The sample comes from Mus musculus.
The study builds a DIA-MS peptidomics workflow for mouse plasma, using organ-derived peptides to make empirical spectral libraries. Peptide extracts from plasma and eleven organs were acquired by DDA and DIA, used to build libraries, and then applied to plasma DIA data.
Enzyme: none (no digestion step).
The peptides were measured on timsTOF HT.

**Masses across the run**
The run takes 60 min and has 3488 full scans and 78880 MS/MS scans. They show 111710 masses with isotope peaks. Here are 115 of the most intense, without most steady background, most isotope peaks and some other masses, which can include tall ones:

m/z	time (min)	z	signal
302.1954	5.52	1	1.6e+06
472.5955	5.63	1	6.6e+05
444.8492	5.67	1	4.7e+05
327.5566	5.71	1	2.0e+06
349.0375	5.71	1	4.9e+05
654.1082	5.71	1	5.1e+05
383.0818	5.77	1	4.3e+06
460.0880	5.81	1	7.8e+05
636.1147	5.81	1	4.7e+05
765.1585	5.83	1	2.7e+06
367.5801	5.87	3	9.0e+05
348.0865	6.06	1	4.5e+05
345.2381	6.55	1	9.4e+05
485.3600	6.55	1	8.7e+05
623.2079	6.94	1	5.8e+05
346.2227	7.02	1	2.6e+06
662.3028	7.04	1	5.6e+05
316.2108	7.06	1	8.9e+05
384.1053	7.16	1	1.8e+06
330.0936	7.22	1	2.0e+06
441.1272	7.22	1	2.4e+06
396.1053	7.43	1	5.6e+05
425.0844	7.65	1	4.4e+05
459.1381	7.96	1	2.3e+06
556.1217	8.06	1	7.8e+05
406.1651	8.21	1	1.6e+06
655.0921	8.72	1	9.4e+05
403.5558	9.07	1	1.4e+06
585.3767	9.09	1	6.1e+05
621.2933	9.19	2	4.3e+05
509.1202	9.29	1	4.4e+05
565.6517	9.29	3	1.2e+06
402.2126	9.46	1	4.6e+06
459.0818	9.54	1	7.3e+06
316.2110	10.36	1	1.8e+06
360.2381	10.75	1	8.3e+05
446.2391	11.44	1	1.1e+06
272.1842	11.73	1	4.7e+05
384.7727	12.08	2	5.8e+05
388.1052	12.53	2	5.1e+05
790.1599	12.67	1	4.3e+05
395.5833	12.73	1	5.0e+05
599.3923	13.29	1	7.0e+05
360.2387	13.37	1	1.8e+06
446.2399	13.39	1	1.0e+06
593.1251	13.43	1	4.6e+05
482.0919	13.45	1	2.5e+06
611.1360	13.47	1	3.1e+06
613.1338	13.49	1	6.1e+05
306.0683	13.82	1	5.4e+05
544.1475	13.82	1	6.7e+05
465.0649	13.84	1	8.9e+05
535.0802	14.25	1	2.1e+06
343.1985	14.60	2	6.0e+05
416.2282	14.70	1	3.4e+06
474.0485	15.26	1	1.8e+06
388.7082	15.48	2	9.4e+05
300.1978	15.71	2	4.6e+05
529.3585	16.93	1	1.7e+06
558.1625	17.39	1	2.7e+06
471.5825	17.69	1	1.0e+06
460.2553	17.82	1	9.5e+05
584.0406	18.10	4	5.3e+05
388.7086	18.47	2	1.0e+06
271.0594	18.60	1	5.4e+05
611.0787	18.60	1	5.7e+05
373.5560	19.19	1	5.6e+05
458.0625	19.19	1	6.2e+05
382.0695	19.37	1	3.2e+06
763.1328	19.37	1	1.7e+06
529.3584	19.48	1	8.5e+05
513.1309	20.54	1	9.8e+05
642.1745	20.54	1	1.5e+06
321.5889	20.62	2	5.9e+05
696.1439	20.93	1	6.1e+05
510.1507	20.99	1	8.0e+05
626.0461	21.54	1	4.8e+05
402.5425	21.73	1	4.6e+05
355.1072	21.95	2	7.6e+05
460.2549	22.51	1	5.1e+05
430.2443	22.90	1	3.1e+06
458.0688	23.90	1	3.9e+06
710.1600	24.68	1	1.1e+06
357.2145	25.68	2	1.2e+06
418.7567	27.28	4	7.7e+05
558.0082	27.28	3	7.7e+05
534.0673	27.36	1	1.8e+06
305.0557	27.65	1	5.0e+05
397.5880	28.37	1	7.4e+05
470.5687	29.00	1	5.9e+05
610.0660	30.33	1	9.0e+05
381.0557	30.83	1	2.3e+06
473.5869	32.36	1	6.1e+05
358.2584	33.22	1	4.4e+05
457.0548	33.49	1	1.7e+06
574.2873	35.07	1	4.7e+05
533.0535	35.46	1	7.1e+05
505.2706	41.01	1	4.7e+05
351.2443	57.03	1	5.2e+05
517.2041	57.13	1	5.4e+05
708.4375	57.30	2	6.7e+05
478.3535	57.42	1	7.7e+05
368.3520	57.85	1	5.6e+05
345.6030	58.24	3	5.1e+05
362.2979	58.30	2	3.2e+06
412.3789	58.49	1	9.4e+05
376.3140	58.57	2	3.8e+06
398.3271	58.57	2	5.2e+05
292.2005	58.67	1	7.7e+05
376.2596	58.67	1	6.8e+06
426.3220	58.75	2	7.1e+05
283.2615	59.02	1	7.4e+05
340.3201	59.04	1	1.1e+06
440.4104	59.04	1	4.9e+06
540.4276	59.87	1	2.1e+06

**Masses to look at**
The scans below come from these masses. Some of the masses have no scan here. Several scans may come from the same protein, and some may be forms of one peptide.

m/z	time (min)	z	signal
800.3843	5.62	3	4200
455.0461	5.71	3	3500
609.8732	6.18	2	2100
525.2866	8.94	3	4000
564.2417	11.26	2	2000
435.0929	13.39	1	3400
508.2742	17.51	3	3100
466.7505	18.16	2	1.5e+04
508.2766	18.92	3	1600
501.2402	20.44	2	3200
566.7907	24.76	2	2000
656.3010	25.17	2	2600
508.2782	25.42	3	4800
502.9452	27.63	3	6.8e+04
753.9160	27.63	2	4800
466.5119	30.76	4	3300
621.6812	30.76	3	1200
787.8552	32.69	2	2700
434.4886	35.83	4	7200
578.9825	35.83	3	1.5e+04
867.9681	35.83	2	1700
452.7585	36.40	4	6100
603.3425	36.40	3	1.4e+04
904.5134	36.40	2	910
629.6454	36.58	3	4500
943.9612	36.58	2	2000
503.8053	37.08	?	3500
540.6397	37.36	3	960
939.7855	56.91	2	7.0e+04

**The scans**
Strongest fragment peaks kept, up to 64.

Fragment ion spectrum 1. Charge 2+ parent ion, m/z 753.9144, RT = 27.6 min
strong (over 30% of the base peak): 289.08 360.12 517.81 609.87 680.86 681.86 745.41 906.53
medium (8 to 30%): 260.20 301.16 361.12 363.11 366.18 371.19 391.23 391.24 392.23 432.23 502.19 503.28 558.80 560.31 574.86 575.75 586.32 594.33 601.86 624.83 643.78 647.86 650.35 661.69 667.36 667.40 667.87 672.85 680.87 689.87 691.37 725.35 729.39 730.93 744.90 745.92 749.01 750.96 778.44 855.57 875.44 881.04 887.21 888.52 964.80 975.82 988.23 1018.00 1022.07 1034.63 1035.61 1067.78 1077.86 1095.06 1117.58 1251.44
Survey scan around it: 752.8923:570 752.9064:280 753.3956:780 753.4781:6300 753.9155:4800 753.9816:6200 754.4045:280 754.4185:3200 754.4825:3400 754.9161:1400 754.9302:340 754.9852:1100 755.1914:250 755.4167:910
Candidate peptides:
1. (ac)-MDAIKKKMQMLK | 99%
From: Tropomyosin alpha-1 chain (Tpm1, P58771) (or a close relative)
Annotation:
y2	260.20
b2	289.08
b3	360.12
y3	391.24
y8 2+	517.81
b9 2+	558.80
y10 2+	609.87
y11 2+	667.40
b11 2+	680.86
b6	729.39
precursor-H2O 2+	744.90
precursor-NH3 2+	745.41
y6	778.44
y7	906.53
y8	1034.63

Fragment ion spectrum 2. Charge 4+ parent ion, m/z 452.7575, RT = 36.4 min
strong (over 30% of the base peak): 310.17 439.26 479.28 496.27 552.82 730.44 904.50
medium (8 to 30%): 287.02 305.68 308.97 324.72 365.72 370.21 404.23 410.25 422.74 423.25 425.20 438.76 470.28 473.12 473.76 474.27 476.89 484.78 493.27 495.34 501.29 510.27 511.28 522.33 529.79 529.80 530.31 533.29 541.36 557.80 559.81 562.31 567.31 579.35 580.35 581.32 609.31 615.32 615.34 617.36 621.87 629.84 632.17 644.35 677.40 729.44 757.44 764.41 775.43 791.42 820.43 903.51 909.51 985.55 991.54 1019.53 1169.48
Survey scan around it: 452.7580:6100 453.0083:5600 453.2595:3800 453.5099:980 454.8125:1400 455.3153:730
Candidate peptides:
1. IDLKDRPFFPGLVKY | 90%
From: Nucleoside diphosphate kinase B (Nme2, Q01768)
Annotation:
y2	310.17
b8 2+	493.27
y4	522.33
b9-H2O 2+	557.80
b5-H2O	567.31
y5	579.35
b10 2+	615.34
b8	985.55

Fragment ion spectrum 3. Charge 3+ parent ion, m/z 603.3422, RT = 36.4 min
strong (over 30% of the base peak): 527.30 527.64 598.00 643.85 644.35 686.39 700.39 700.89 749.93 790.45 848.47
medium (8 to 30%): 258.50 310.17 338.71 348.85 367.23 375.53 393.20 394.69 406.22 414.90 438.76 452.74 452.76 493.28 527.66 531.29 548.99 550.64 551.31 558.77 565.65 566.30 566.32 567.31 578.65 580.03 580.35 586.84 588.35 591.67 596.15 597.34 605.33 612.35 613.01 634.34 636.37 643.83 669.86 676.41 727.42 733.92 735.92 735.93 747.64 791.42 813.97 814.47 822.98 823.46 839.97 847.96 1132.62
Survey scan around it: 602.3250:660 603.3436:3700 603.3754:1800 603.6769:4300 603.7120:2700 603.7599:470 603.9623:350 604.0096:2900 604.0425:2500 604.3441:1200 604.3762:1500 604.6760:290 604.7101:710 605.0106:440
Candidate peptides:
1. IDLKDRPFFPGLVKY | 99%
From: Nucleoside diphosphate kinase B (Nme2, Q01768)
Annotation:
y2	310.17
y6 2+	338.71
b8 2+	493.28
y13 3+	527.30
y13 3+ iso1	527.64
y14 3+	565.65
b5-H2O	567.31
precursor-H2O 3+	597.34
y10 2+	612.35
b11 2+	643.85
b11 2+ iso1	644.35
y11 2+	669.86
y6	676.41
b12 2+	700.39
b12 2+ iso1	700.89
y12 2+	733.92
b13 2+	749.93
y13 2+	790.45
b14 2+	813.97
y7	823.46
y14 2+	847.96
b9	1132.62

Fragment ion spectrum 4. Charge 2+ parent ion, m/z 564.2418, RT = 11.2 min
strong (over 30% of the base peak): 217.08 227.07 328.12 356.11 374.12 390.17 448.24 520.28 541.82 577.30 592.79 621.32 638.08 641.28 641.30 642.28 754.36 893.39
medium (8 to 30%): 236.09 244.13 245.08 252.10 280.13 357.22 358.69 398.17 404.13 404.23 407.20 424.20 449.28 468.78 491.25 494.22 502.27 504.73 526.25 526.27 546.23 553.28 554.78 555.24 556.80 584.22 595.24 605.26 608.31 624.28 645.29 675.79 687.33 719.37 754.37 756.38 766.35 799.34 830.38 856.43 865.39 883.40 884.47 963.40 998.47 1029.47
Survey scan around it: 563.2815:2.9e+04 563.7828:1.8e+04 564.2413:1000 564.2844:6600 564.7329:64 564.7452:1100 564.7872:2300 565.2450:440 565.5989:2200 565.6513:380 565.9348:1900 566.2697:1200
Candidate peptides:
1. EDELDKYSE | 99%
From: Tropomyosin alpha-1 chain (Tpm1, P58771) (or a close relative)
Annotation:
a2	217.08
b2-H2O	227.07
b2	245.08
b3-H2O	356.11
internal-LDK	357.22
b3	374.12
internal-DKYS	494.22
internal-LDKY	520.28
y4	526.25
precursor-H2O 2+	555.24
b5-H2O	584.22
y5	641.28
y6	754.36
y7-H2O	865.39
y7	883.40
b7	893.39
b8-NH3	963.40

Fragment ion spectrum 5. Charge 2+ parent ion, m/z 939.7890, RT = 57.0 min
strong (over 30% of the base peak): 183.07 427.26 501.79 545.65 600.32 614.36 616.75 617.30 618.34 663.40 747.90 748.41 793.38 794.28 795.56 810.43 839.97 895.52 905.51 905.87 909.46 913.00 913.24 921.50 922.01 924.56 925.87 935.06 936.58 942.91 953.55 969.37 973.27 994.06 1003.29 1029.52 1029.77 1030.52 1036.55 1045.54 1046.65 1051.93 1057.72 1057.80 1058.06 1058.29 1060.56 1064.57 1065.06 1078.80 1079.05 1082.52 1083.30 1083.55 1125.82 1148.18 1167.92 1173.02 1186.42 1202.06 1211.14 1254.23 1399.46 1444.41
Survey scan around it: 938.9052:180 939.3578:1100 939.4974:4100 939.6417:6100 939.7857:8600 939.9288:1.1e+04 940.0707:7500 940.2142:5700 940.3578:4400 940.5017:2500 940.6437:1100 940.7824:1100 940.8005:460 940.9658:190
Candidate peptides: not identified

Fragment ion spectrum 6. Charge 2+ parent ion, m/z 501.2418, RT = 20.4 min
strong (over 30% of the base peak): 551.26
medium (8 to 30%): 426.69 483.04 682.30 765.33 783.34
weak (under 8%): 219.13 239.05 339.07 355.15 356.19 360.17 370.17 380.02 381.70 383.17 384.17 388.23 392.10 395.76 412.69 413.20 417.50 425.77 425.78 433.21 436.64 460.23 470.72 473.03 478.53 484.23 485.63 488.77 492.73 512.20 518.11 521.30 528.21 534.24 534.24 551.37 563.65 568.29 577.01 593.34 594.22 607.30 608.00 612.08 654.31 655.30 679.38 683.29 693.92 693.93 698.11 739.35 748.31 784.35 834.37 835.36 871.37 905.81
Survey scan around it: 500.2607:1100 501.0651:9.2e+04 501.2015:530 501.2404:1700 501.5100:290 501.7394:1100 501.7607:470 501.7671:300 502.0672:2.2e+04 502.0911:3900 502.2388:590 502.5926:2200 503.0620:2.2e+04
Candidate peptides:
1. HALNDMTSI | 90%
From: Tropomyosin alpha-1 chain (Tpm1, P58771) (or a close relative)
Annotation:
y2	219.13
b7-H2O 2+	383.17
b8-H2O 2+	426.69
y4-H2O	433.21
precursor-NH3 2+	492.73
b5-NH3	534.24
b5	551.26
b6	682.30
b7-H2O	765.33
b7	783.34

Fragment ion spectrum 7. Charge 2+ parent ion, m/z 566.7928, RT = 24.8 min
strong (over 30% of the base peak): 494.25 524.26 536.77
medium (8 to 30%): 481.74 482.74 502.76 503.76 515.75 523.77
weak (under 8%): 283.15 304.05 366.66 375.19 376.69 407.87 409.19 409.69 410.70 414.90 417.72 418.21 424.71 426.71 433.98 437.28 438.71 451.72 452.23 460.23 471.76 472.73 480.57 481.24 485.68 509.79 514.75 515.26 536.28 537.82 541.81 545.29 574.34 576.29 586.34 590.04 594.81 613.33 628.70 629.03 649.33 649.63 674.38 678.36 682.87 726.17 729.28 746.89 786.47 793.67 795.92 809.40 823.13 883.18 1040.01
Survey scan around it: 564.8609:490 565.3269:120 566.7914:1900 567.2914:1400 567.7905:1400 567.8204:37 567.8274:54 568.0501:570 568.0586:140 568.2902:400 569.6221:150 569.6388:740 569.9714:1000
Candidate peptides: no confident match

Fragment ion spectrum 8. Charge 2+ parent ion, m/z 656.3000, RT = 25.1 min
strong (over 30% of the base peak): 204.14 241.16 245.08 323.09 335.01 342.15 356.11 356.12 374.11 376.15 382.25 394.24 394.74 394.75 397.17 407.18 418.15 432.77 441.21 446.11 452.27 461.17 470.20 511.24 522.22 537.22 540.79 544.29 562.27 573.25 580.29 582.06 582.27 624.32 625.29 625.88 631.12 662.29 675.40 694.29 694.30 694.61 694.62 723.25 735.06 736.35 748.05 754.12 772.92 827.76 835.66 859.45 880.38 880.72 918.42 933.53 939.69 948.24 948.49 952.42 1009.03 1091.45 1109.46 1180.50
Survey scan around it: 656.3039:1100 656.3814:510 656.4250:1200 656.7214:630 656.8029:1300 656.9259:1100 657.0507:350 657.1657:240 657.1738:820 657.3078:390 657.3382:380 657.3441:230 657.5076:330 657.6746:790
Candidate peptides:
1. EDELDKYSEAL | 90%
From: Tropomyosin alpha-1 chain (Tpm1, P58771) (or a close relative)
Annotation:
b2	245.08
b3-H2O	356.11
b3	374.11
y5	582.27
b9-H2O	1091.45
b9	1109.46
b10	1180.50

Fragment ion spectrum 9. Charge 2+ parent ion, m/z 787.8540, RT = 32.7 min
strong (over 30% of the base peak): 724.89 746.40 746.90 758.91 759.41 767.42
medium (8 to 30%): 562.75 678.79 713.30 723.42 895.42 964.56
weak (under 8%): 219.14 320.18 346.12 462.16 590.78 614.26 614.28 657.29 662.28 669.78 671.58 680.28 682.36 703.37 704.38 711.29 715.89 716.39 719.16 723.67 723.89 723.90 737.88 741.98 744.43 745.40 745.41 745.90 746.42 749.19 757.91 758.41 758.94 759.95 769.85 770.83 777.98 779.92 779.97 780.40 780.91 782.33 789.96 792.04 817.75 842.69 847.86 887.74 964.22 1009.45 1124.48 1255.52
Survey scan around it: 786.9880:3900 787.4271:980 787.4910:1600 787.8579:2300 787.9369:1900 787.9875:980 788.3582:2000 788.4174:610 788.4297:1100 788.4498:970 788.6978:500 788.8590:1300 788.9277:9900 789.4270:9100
Against scan 6, the neutral mass is about 573.22 Da heavier. The peaks in common include scan 6's y2. Moved by the same mass: that scan's b5 to 1124.48 (b10 here), b6 to 1255.52 (b11 here).
Candidate peptides:
1. SEELDHALNDMTSI | 99%
From: Tropomyosin alpha-1 chain (Tpm1, P58771)
Annotation:
y2	219.14
y3	320.18
b3	346.12
b10 2+	562.75
y6-H2O	662.28
b12-H2O 2+	669.78
b12 2+	678.79
y6	680.28
b6	711.29
b13-H2O 2+	713.30
b7	782.33
b8	895.42
b9	1009.45
b10	1124.48
b11	1255.52

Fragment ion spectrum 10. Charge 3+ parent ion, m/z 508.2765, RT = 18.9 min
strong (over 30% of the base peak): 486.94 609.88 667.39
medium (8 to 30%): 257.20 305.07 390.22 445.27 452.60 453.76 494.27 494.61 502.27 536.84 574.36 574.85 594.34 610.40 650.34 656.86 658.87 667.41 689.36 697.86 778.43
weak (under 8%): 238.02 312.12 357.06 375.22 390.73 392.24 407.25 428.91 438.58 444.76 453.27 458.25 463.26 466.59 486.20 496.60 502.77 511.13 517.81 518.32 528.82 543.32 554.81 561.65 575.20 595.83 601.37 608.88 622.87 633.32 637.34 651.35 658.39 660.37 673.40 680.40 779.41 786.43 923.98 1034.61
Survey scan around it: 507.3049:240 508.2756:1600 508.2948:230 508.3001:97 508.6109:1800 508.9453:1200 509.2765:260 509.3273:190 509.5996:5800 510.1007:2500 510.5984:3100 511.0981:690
Relative to scan 1, this peptide measures about 15.99 Da heavier. Recurring here: that scan's y6, y8, y8 2+, y10 2+ and y11 2+. Shifted by that mass: that scan's b2 to 305.07.
Candidate peptides:
1. (ac)-M(ox)DAIKKKMQMLK | 99%
From: Tropomyosin alpha-1 chain (Tpm1, P58771) (or a close relative)
Annotation:
b2	305.07
b3-CH4SO	312.12
y7 2+	453.76
precursor-CH4SO 3+	486.94
precursor-H2O 3+	502.27
b8 2+	502.77
y8 2+	517.81
y8 2+ iso1	518.32
y9 2+	574.36
y10-NH3 2+	601.37
y10 2+	609.88
y5-NH3	633.32
y5	650.34
y11-H2O 2+	658.39
y11-NH3 2+	658.87
y11 2+	667.39
y6	778.43
y8	1034.61

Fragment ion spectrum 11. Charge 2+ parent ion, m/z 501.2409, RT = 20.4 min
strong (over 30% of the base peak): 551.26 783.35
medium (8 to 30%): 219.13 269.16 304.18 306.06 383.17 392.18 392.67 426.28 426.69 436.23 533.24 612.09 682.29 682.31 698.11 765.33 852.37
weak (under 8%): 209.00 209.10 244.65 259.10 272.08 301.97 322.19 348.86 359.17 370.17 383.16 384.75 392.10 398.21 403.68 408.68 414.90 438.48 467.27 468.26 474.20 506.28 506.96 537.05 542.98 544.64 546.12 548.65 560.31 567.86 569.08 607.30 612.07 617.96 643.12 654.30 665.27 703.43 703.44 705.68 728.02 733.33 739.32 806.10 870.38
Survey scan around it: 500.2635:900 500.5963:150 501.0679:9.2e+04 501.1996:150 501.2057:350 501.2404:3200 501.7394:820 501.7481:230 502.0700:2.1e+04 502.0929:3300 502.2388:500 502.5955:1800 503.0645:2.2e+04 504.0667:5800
The same precursor as scan 6 and at about the same time. Shared peaks include scan 6's b5, b6 and b7.
Candidate peptides:
1. HALNDMTSI | 99%
From: Tropomyosin alpha-1 chain (Tpm1, P58771) (or a close relative)
Annotation:
b2	209.10
b3-H2O	304.18
b3	322.19
b7-H2O 2+	383.17
b7 2+	392.18
b8-H2O 2+	426.69
b4	436.23
internal-LNDM	474.20
b5-H2O	533.24
b5	551.26
a6	654.30
b6-NH3	665.27
b6	682.29
b7-H2O	765.33
b7	783.35
b8-H2O	852.37
b8	870.38

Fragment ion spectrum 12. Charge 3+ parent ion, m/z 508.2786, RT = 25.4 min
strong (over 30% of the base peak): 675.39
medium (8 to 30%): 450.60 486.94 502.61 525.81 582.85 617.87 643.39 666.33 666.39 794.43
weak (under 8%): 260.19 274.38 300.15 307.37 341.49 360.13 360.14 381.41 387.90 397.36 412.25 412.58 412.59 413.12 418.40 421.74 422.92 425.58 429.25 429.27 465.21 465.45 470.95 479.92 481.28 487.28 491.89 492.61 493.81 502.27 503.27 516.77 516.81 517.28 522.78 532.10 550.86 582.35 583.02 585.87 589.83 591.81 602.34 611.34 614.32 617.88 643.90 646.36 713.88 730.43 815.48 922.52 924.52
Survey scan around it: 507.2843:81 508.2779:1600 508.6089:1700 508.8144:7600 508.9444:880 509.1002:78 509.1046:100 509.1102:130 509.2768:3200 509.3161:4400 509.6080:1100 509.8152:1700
Relative to scan 1, this peptide measures about 16.00 Da heavier. Shared peaks include that scan's b3 and y2. Shifted by that mass, divided by the ion's charge: that scan's y6 to 794.43, y7 to 922.52, y8 2+ to 525.81, y10 2+ to 617.87, y11 2+ to 675.39.
Candidate peptides:
1. (ac)-MDAIKKKMQM(ox)LK | 70%
2. (ac)-MDAIKKKM(ox)QMLK | 25%
The doubt is over which residue is modified.
From: Tropomyosin alpha-1 chain (Tpm1, P58771) (or a close relative)
Annotation for the leading candidate:
y2	260.19
internal-DAI	300.15
b3	360.13
y10 3+	412.25
y10 3+ iso1	412.58
b7 2+	429.25
y11 3+	450.60
precursor-CH4SO 3+	486.94
y8-CH4SO 2+	493.81
precursor-H2O 3+	502.27
precursor-NH3 3+	502.61
y4-H2O	517.28
y8 2+	525.81
y9 2+	582.35
y10-CH4SO 2+	585.87
y10 2+	617.87
y11-CH4SO 2+	643.39
y5	666.33
y11-H2O 2+	666.39
y11 2+	675.39
y6-CH4SO	730.43
y6	794.43
y7	922.52

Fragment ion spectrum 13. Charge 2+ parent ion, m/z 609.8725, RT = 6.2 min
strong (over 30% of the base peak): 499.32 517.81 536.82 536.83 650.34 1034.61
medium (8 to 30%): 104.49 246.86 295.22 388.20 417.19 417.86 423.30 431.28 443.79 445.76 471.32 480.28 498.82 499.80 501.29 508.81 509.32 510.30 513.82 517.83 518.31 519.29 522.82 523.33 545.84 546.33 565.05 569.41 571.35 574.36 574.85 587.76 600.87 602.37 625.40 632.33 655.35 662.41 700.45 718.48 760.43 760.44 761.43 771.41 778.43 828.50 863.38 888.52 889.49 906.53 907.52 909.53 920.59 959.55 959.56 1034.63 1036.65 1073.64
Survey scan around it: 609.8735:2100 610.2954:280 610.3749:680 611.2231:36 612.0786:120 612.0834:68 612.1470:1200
Compared with scan 1, the neutral mass is about 288.08 Da lighter. Recurring here: scan 1's y6, y7, y8 and y8 2+. Shifted by that mass, divided by the ion's charge: scan 1's b11 2+ to 536.82 (b9 2+ here).
Candidate peptides:
1. AIKKKMQMLK | 99%
From: Tropomyosin alpha-1 chain (Tpm1, P58771) (or a close relative)
Annotation:
b3-H2O	295.22
internal-KMQ	388.20
b4-H2O	423.30
b8 2+	480.28
y4-H2O	501.29
y8 2+	517.81
y4	519.29
b9 2+	536.82
b5	569.41
y9 2+	574.36
y9 2+ iso1	574.85
precursor-H2O 2+	600.87
y5	650.34
b6	700.45
y6	778.43
b7	828.50
y7-NH3	889.49
y7	906.53
b8	959.55
y8	1034.63

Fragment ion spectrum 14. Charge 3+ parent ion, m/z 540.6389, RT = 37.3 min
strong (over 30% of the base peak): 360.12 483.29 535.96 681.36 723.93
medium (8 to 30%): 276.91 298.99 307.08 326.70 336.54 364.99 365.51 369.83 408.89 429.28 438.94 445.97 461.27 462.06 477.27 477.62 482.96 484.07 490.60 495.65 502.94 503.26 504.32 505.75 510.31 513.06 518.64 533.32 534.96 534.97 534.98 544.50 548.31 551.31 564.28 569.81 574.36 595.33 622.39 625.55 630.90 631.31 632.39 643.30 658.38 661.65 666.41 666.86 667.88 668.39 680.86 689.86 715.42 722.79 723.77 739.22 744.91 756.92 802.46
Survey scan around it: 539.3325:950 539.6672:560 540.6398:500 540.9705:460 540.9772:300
Against scan 1, this peptide measures about 113.08 Da heavier. Shared peaks include that scan's b3 and b11 2+. Shifted by that mass, divided by the ion's charge: scan 1's y3 to 504.32 (y4 here), y8 2+ to 574.36 (y9 2+ here), y10 2+ to 666.41 (y11 2+ here), y11 2+ to 723.93 (y12 2+ here).
Candidate peptides:
1. (ac)-MDAIKKKMQMLKL | 99%
From: Tropomyosin alpha-1 chain (Tpm1, P58771) (or a close relative)
Annotation:
b3	360.12
y12 3+	482.96
y12 3+ iso1	483.29
y4	504.32
y8 2+	510.31
precursor-NH3 3+	534.97
y9 2+	574.36
y10 2+	630.90
y11 2+	666.41
b11 2+	680.86
y12-NH3 2+	715.42
y12 2+	723.93
b12 2+	744.91

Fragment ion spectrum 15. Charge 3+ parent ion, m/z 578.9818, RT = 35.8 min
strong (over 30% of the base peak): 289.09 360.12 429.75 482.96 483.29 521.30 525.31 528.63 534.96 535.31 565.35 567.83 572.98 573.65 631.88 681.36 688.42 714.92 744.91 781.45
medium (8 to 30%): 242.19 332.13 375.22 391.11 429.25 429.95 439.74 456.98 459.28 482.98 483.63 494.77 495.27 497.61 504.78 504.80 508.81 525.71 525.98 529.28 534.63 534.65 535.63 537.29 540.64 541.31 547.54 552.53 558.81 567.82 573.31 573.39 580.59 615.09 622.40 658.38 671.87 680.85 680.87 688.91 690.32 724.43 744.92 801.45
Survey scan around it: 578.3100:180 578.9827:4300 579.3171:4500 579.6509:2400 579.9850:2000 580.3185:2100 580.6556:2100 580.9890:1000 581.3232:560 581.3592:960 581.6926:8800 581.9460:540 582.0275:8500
Against scan 14, the neutral mass is about 115.03 Da heavier. Shared peaks include scan 14's b3, b11 2+ and b12 2+. Moved by the same mass, divided by the ion's charge: that scan's y8 2+ to 567.82 (y9 2+ here), y9 2+ to 631.88 (y10 2+ here), y10 2+ to 688.42 (y11 2+ here), y12 2+ to 781.45 (y13 2+ here), y12 3+ to 521.30 (y13 3+ here).
Candidate peptides:
1. (ac)-MDAIKKKMQMLKLD | 99%
From: Tropomyosin alpha-1 chain (Tpm1, P58771) (or a close relative)
Annotation:
b2	289.09
a3	332.13
b3	360.12
y3	375.22
b7 2+	429.25
y7 2+	439.74
y11 3+	459.28
b8 2+	494.77
y13 3+	521.30
b9 2+	558.81
y9 2+	567.82
precursor-H2O 3+	572.98
precursor-NH3 3+	573.31
y10 2+	631.88
b11-H2O 2+	671.87
b11 2+	680.87
y11 2+	688.42
y12-H2O 2+	714.92
b12 2+	744.91
y13 2+	781.45
b13 2+	801.45

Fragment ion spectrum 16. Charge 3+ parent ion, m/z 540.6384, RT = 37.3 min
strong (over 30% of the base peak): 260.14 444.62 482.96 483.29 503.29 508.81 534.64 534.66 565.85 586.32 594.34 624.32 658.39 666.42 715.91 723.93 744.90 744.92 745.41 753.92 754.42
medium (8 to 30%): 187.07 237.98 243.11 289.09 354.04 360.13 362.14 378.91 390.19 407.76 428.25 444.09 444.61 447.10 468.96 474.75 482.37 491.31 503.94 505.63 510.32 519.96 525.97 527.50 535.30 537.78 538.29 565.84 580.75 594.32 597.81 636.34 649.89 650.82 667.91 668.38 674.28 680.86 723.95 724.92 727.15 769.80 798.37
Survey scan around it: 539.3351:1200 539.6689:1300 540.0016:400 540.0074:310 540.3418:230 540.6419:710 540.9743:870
Same precursor as scan 14 and at about the same time. Recurring here: scan 14's b11 2+, b12 2+, y8 2+, y11 2+, y12 2+ and y12 3+.
Candidate peptides:
1. (ac)-MDAIKKKMQMLKL | 99%
From: Tropomyosin alpha-1 chain (Tpm1, P58771) (or a close relative)
Annotation:
b2	289.09
y11 3+	444.62
y12 3+	482.96
y12 3+ iso1	483.29
y8 2+	510.32
precursor-H2O 3+	534.64
y9-NH3 2+	565.84
b10 2+	624.32
y11 2+	666.42
b11 2+	680.86
y12 2+	723.93
b12 2+	744.90
b12 2+ iso1	745.41

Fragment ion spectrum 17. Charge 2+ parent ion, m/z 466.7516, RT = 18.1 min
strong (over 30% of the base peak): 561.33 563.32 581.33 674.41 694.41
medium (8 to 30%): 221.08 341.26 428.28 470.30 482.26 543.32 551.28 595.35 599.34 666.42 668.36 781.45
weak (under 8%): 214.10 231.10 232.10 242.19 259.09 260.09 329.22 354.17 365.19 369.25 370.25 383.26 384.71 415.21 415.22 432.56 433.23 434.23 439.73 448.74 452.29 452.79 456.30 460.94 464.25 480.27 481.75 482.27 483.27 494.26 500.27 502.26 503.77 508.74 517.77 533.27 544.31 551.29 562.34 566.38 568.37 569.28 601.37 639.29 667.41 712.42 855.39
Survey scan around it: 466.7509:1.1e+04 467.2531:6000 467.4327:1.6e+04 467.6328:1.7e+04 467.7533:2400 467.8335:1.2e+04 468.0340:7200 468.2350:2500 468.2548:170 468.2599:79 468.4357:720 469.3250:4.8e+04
Candidate peptides:
1. EEIKVLSD | 99%
From: Tropomyosin alpha-1 chain (Tpm1, P58771) (or a close relative)
Annotation:
y2	221.08
a2	231.10
b2	259.09
internal-IKV	341.26
b3-H2O	354.17
y4-H2O	415.22
internal-KVLS	428.28
y4	433.23
internal-EIKV	470.30
b4-H2O	482.26
b4	500.27
y5-H2O	543.32
y5	561.33
b5-H2O	581.33
b5	599.34
y6	674.41
b6-H2O	694.41
b6	712.42
b7-H2O	781.45

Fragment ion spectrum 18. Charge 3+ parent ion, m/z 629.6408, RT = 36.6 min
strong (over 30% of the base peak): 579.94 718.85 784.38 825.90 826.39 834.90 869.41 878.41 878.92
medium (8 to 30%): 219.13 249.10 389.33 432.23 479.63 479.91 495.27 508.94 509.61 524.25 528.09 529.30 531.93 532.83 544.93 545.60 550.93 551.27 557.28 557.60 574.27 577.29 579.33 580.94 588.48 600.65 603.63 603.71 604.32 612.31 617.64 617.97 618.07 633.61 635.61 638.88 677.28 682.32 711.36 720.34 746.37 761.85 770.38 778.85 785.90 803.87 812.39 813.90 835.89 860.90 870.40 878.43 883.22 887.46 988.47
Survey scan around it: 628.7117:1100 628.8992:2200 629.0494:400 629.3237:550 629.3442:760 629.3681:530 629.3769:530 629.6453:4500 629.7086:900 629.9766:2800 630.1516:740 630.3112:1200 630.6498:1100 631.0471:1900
Compared with scan 9, this peptide measures about 312.21 Da heavier. The peaks in common include that scan's y2. Moved by the same mass, divided by the ion's charge: that scan's b10 2+ to 718.85 (b13 2+ here), b12 2+ to 834.90 (b15 2+ here).
Candidate peptides:
1. KAISEELDHALNDMTSI | 90%
From: Tropomyosin alpha-1 chain (Tpm1, P58771)
Annotation:
y2	219.13
b5	529.30
b11 2+	604.32
b13 2+	718.85
y14-H2O 2+	778.85
b14 2+	784.38
b15-H2O 2+	825.90
b15-NH3 2+	826.39
b15 2+	834.90
y15-NH3 2+	835.89
b16 2+	878.41
b16 2+ iso1	878.92

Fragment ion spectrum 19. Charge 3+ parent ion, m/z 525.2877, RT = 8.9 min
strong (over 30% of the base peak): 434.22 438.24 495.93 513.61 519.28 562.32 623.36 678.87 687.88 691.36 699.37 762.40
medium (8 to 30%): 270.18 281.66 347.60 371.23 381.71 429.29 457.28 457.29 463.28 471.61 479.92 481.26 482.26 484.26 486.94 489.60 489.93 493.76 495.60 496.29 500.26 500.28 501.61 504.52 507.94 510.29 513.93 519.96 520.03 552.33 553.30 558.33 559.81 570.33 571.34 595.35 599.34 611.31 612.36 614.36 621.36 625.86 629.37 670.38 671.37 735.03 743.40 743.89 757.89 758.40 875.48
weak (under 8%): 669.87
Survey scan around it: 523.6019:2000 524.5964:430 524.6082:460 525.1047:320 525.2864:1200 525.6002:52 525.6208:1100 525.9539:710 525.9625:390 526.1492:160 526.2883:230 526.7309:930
Candidate peptides:
1. AQEKLELAEKKATD | 99%
From: Tropomyosin alpha-1 chain (Tpm1, P58771)
Annotation:
y5 2+	281.66
y7 2+	381.71
y4	434.22
y8 2+	438.24
internal-AEKK	457.28
y9-H2O 2+	493.76
internal-EKLE	500.28
y13 3+	501.61
precursor-H2O 3+	519.28
b5-NH3	553.30
y5	562.32
b5	570.33
y11-H2O 2+	614.36
y11 2+	623.36
b11-H2O 2+	625.86
b12 2+	670.38
y12-H2O 2+	678.87
y12 2+	687.88
y6	691.36
b6	699.37
y13-NH3 2+	743.40
y7	762.40
y8	875.48

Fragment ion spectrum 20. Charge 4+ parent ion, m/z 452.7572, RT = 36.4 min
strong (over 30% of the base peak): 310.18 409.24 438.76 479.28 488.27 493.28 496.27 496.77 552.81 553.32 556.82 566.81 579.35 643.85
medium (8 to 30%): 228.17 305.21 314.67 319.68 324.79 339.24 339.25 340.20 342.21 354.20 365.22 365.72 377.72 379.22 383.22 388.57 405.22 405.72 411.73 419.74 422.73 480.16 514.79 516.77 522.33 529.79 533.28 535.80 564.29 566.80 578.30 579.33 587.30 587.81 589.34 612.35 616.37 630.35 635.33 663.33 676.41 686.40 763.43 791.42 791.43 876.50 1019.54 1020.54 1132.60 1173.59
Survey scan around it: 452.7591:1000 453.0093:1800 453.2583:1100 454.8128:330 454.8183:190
Same precursor as scan 2 and at about the same time. Recurring here: scan 2's b8 2+, y2, y4 and y5.
Candidate peptides:
1. IDLKDRPFFPGLVKY | 99%
From: Nucleoside diphosphate kinase B (Nme2, Q01768)
Annotation:
y2	310.18
b3	342.21
y3	409.24
b7 2+	419.74
b8 2+	493.28
y4	522.33
b9 2+	566.81
y5	579.35
y10 2+	612.35
b11-NH3 2+	635.33
b11 2+	643.85
y6	676.41
b9	1132.60

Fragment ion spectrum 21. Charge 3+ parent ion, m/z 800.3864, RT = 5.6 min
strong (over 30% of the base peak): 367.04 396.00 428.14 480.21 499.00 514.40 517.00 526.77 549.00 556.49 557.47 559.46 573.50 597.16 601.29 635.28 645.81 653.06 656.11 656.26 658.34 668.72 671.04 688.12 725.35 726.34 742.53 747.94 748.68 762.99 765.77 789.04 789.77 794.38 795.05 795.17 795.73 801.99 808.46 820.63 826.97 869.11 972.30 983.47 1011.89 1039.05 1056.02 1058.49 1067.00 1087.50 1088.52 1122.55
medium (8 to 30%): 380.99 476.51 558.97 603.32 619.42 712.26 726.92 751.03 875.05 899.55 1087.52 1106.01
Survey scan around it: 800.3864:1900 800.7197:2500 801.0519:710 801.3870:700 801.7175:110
Candidate peptides: not identified

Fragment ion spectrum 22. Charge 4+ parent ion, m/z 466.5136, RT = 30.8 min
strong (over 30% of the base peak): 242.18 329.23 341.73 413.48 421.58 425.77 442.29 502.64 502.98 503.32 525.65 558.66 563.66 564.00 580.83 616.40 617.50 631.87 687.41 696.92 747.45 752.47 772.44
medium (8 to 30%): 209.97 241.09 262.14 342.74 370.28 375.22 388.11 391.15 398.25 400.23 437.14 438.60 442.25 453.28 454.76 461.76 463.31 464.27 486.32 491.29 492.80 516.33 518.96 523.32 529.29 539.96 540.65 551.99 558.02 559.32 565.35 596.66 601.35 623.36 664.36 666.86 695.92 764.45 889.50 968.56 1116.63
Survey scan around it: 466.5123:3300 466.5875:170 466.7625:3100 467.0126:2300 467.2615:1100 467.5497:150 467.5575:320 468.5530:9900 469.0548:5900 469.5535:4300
Relative to scan 15, this peptide measures about 128.10 Da heavier. Moved by the same mass, divided by the ion's charge: that scan's y3 to 503.32 (y4 here), y9 2+ to 631.87 (y10 2+ here), y10 2+ to 695.92 (y11 2+ here), y11 2+ to 752.47 (y12 2+ here), y13 3+ to 564.00 (y14 3+ here).
Candidate peptides:
1. (ac)-MDAIKKKMQMLKLDK | 99%
From: Tropomyosin alpha-1 chain (Tpm1, P58771) (or a close relative)
Annotation:
y2	262.14
y3	375.22
y10 3+	421.58
y11 3+	464.27
y4	503.32
internal-KKKM	516.33
y13 3+	525.65
y14 3+	564.00
y5	616.40
y10-NH3 2+	623.36
y10 2+	631.87
y11-NH3 2+	687.41
y11 2+	695.92
y6	747.45
y12 2+	752.47
y9-H2O	1116.63

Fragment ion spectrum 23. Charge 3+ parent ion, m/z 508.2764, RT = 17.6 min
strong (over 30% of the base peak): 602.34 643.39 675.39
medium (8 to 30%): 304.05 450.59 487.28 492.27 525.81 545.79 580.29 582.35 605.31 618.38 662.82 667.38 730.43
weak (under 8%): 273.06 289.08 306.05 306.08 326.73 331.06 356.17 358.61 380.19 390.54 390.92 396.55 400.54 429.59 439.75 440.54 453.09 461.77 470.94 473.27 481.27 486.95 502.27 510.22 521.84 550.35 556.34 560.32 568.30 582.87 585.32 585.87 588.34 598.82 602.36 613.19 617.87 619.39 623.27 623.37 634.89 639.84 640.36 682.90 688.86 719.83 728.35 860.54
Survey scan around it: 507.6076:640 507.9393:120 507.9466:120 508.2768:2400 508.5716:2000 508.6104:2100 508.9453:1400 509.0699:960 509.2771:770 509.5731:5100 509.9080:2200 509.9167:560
Compared with scan 1, the neutral mass is about 15.99 Da heavier. Shared peaks include scan 1's b2. Shifted by that mass, divided by the ion's charge: that scan's b11 2+ to 688.86, y8 2+ to 525.81, y10 2+ to 617.87, y11 2+ to 675.39.
Candidate peptides:
1. (ac)-MDAIKKKM(ox)QMLK | 80%
2. (ac)-MDAIKKKMQM(ox)LK | 15%
The doubt is over which residue is modified.
From: Tropomyosin alpha-1 chain (Tpm1, P58771) (or a close relative)
Annotation for the leading candidate:
b2	289.08
y11 3+	450.59
y7 2+	461.77
precursor-H2O 3+	502.27
y8 2+	525.81
y9-CH4SO 2+	550.35
y9 2+	582.35
y10-CH4SO 2+	585.87
y5-CH4SO	602.34
y10 2+	617.87
y11 2+	675.39
b11 2+	688.86
y6-CH4SO	730.43

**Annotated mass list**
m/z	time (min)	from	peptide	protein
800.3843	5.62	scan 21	unknown	-
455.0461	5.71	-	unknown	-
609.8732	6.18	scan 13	AIKKKMQMLK	Tpm1 (or a close relative)
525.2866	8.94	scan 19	AQEKLELAEKKATD	Tpm1
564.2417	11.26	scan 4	EDELDKYSE	Tpm1 (or a close relative)
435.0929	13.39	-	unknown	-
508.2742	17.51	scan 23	(ac)-MDAIKKKM(ox)QMLK (site uncertain)	Tpm1 (or a close relative)
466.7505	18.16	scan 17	EEIKVLSD	Tpm1 (or a close relative)
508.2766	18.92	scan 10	(ac)-M(ox)DAIKKKMQMLK	Tpm1 (or a close relative)
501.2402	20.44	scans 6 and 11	HALNDMTSI	Tpm1 (or a close relative)
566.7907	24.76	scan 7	unknown	-
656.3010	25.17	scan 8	EDELDKYSEAL	Tpm1 (or a close relative)
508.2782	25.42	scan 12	(ac)-MDAIKKKMQM(ox)LK (site uncertain)	Tpm1 (or a close relative)
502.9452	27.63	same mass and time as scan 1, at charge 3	(ac)-MDAIKKKMQMLK	Tpm1 (or a close relative)
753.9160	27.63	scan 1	(ac)-MDAIKKKMQMLK	Tpm1 (or a close relative)
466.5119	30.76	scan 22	(ac)-MDAIKKKMQMLKLDK	Tpm1 (or a close relative)
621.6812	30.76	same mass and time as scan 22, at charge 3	(ac)-MDAIKKKMQMLKLDK	Tpm1 (or a close relative)
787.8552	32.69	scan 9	SEELDHALNDMTSI	Tpm1
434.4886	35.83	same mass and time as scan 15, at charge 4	(ac)-MDAIKKKMQMLKLD	Tpm1 (or a close relative)
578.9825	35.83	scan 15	(ac)-MDAIKKKMQMLKLD	Tpm1 (or a close relative)
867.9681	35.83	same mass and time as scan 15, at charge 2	(ac)-MDAIKKKMQMLKLD	Tpm1 (or a close relative)
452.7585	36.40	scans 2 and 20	IDLKDRPFFPGLVKY	Nme2
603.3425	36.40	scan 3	IDLKDRPFFPGLVKY	Nme2
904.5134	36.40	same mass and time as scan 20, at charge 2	IDLKDRPFFPGLVKY	Nme2
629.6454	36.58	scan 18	KAISEELDHALNDMTSI	Tpm1
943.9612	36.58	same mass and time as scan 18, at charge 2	KAISEELDHALNDMTSI	Tpm1
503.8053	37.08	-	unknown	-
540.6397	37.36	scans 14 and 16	(ac)-MDAIKKKMQMLKL	Tpm1 (or a close relative)
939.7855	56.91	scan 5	unknown	-

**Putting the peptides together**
- Scans 1, 4, 6, 8, 9, 10, 11, 12, 13, 14, 15, 16, 17, 18, 19, 22 and 23: 12 peptides of Tropomyosin alpha-1 chain (Tpm1, P58771). These scans cover residues 1-15, 54-64, 67-80, 223-230 and 268-284 of its 284 residues. 9 of the peptides could also come from a close relative.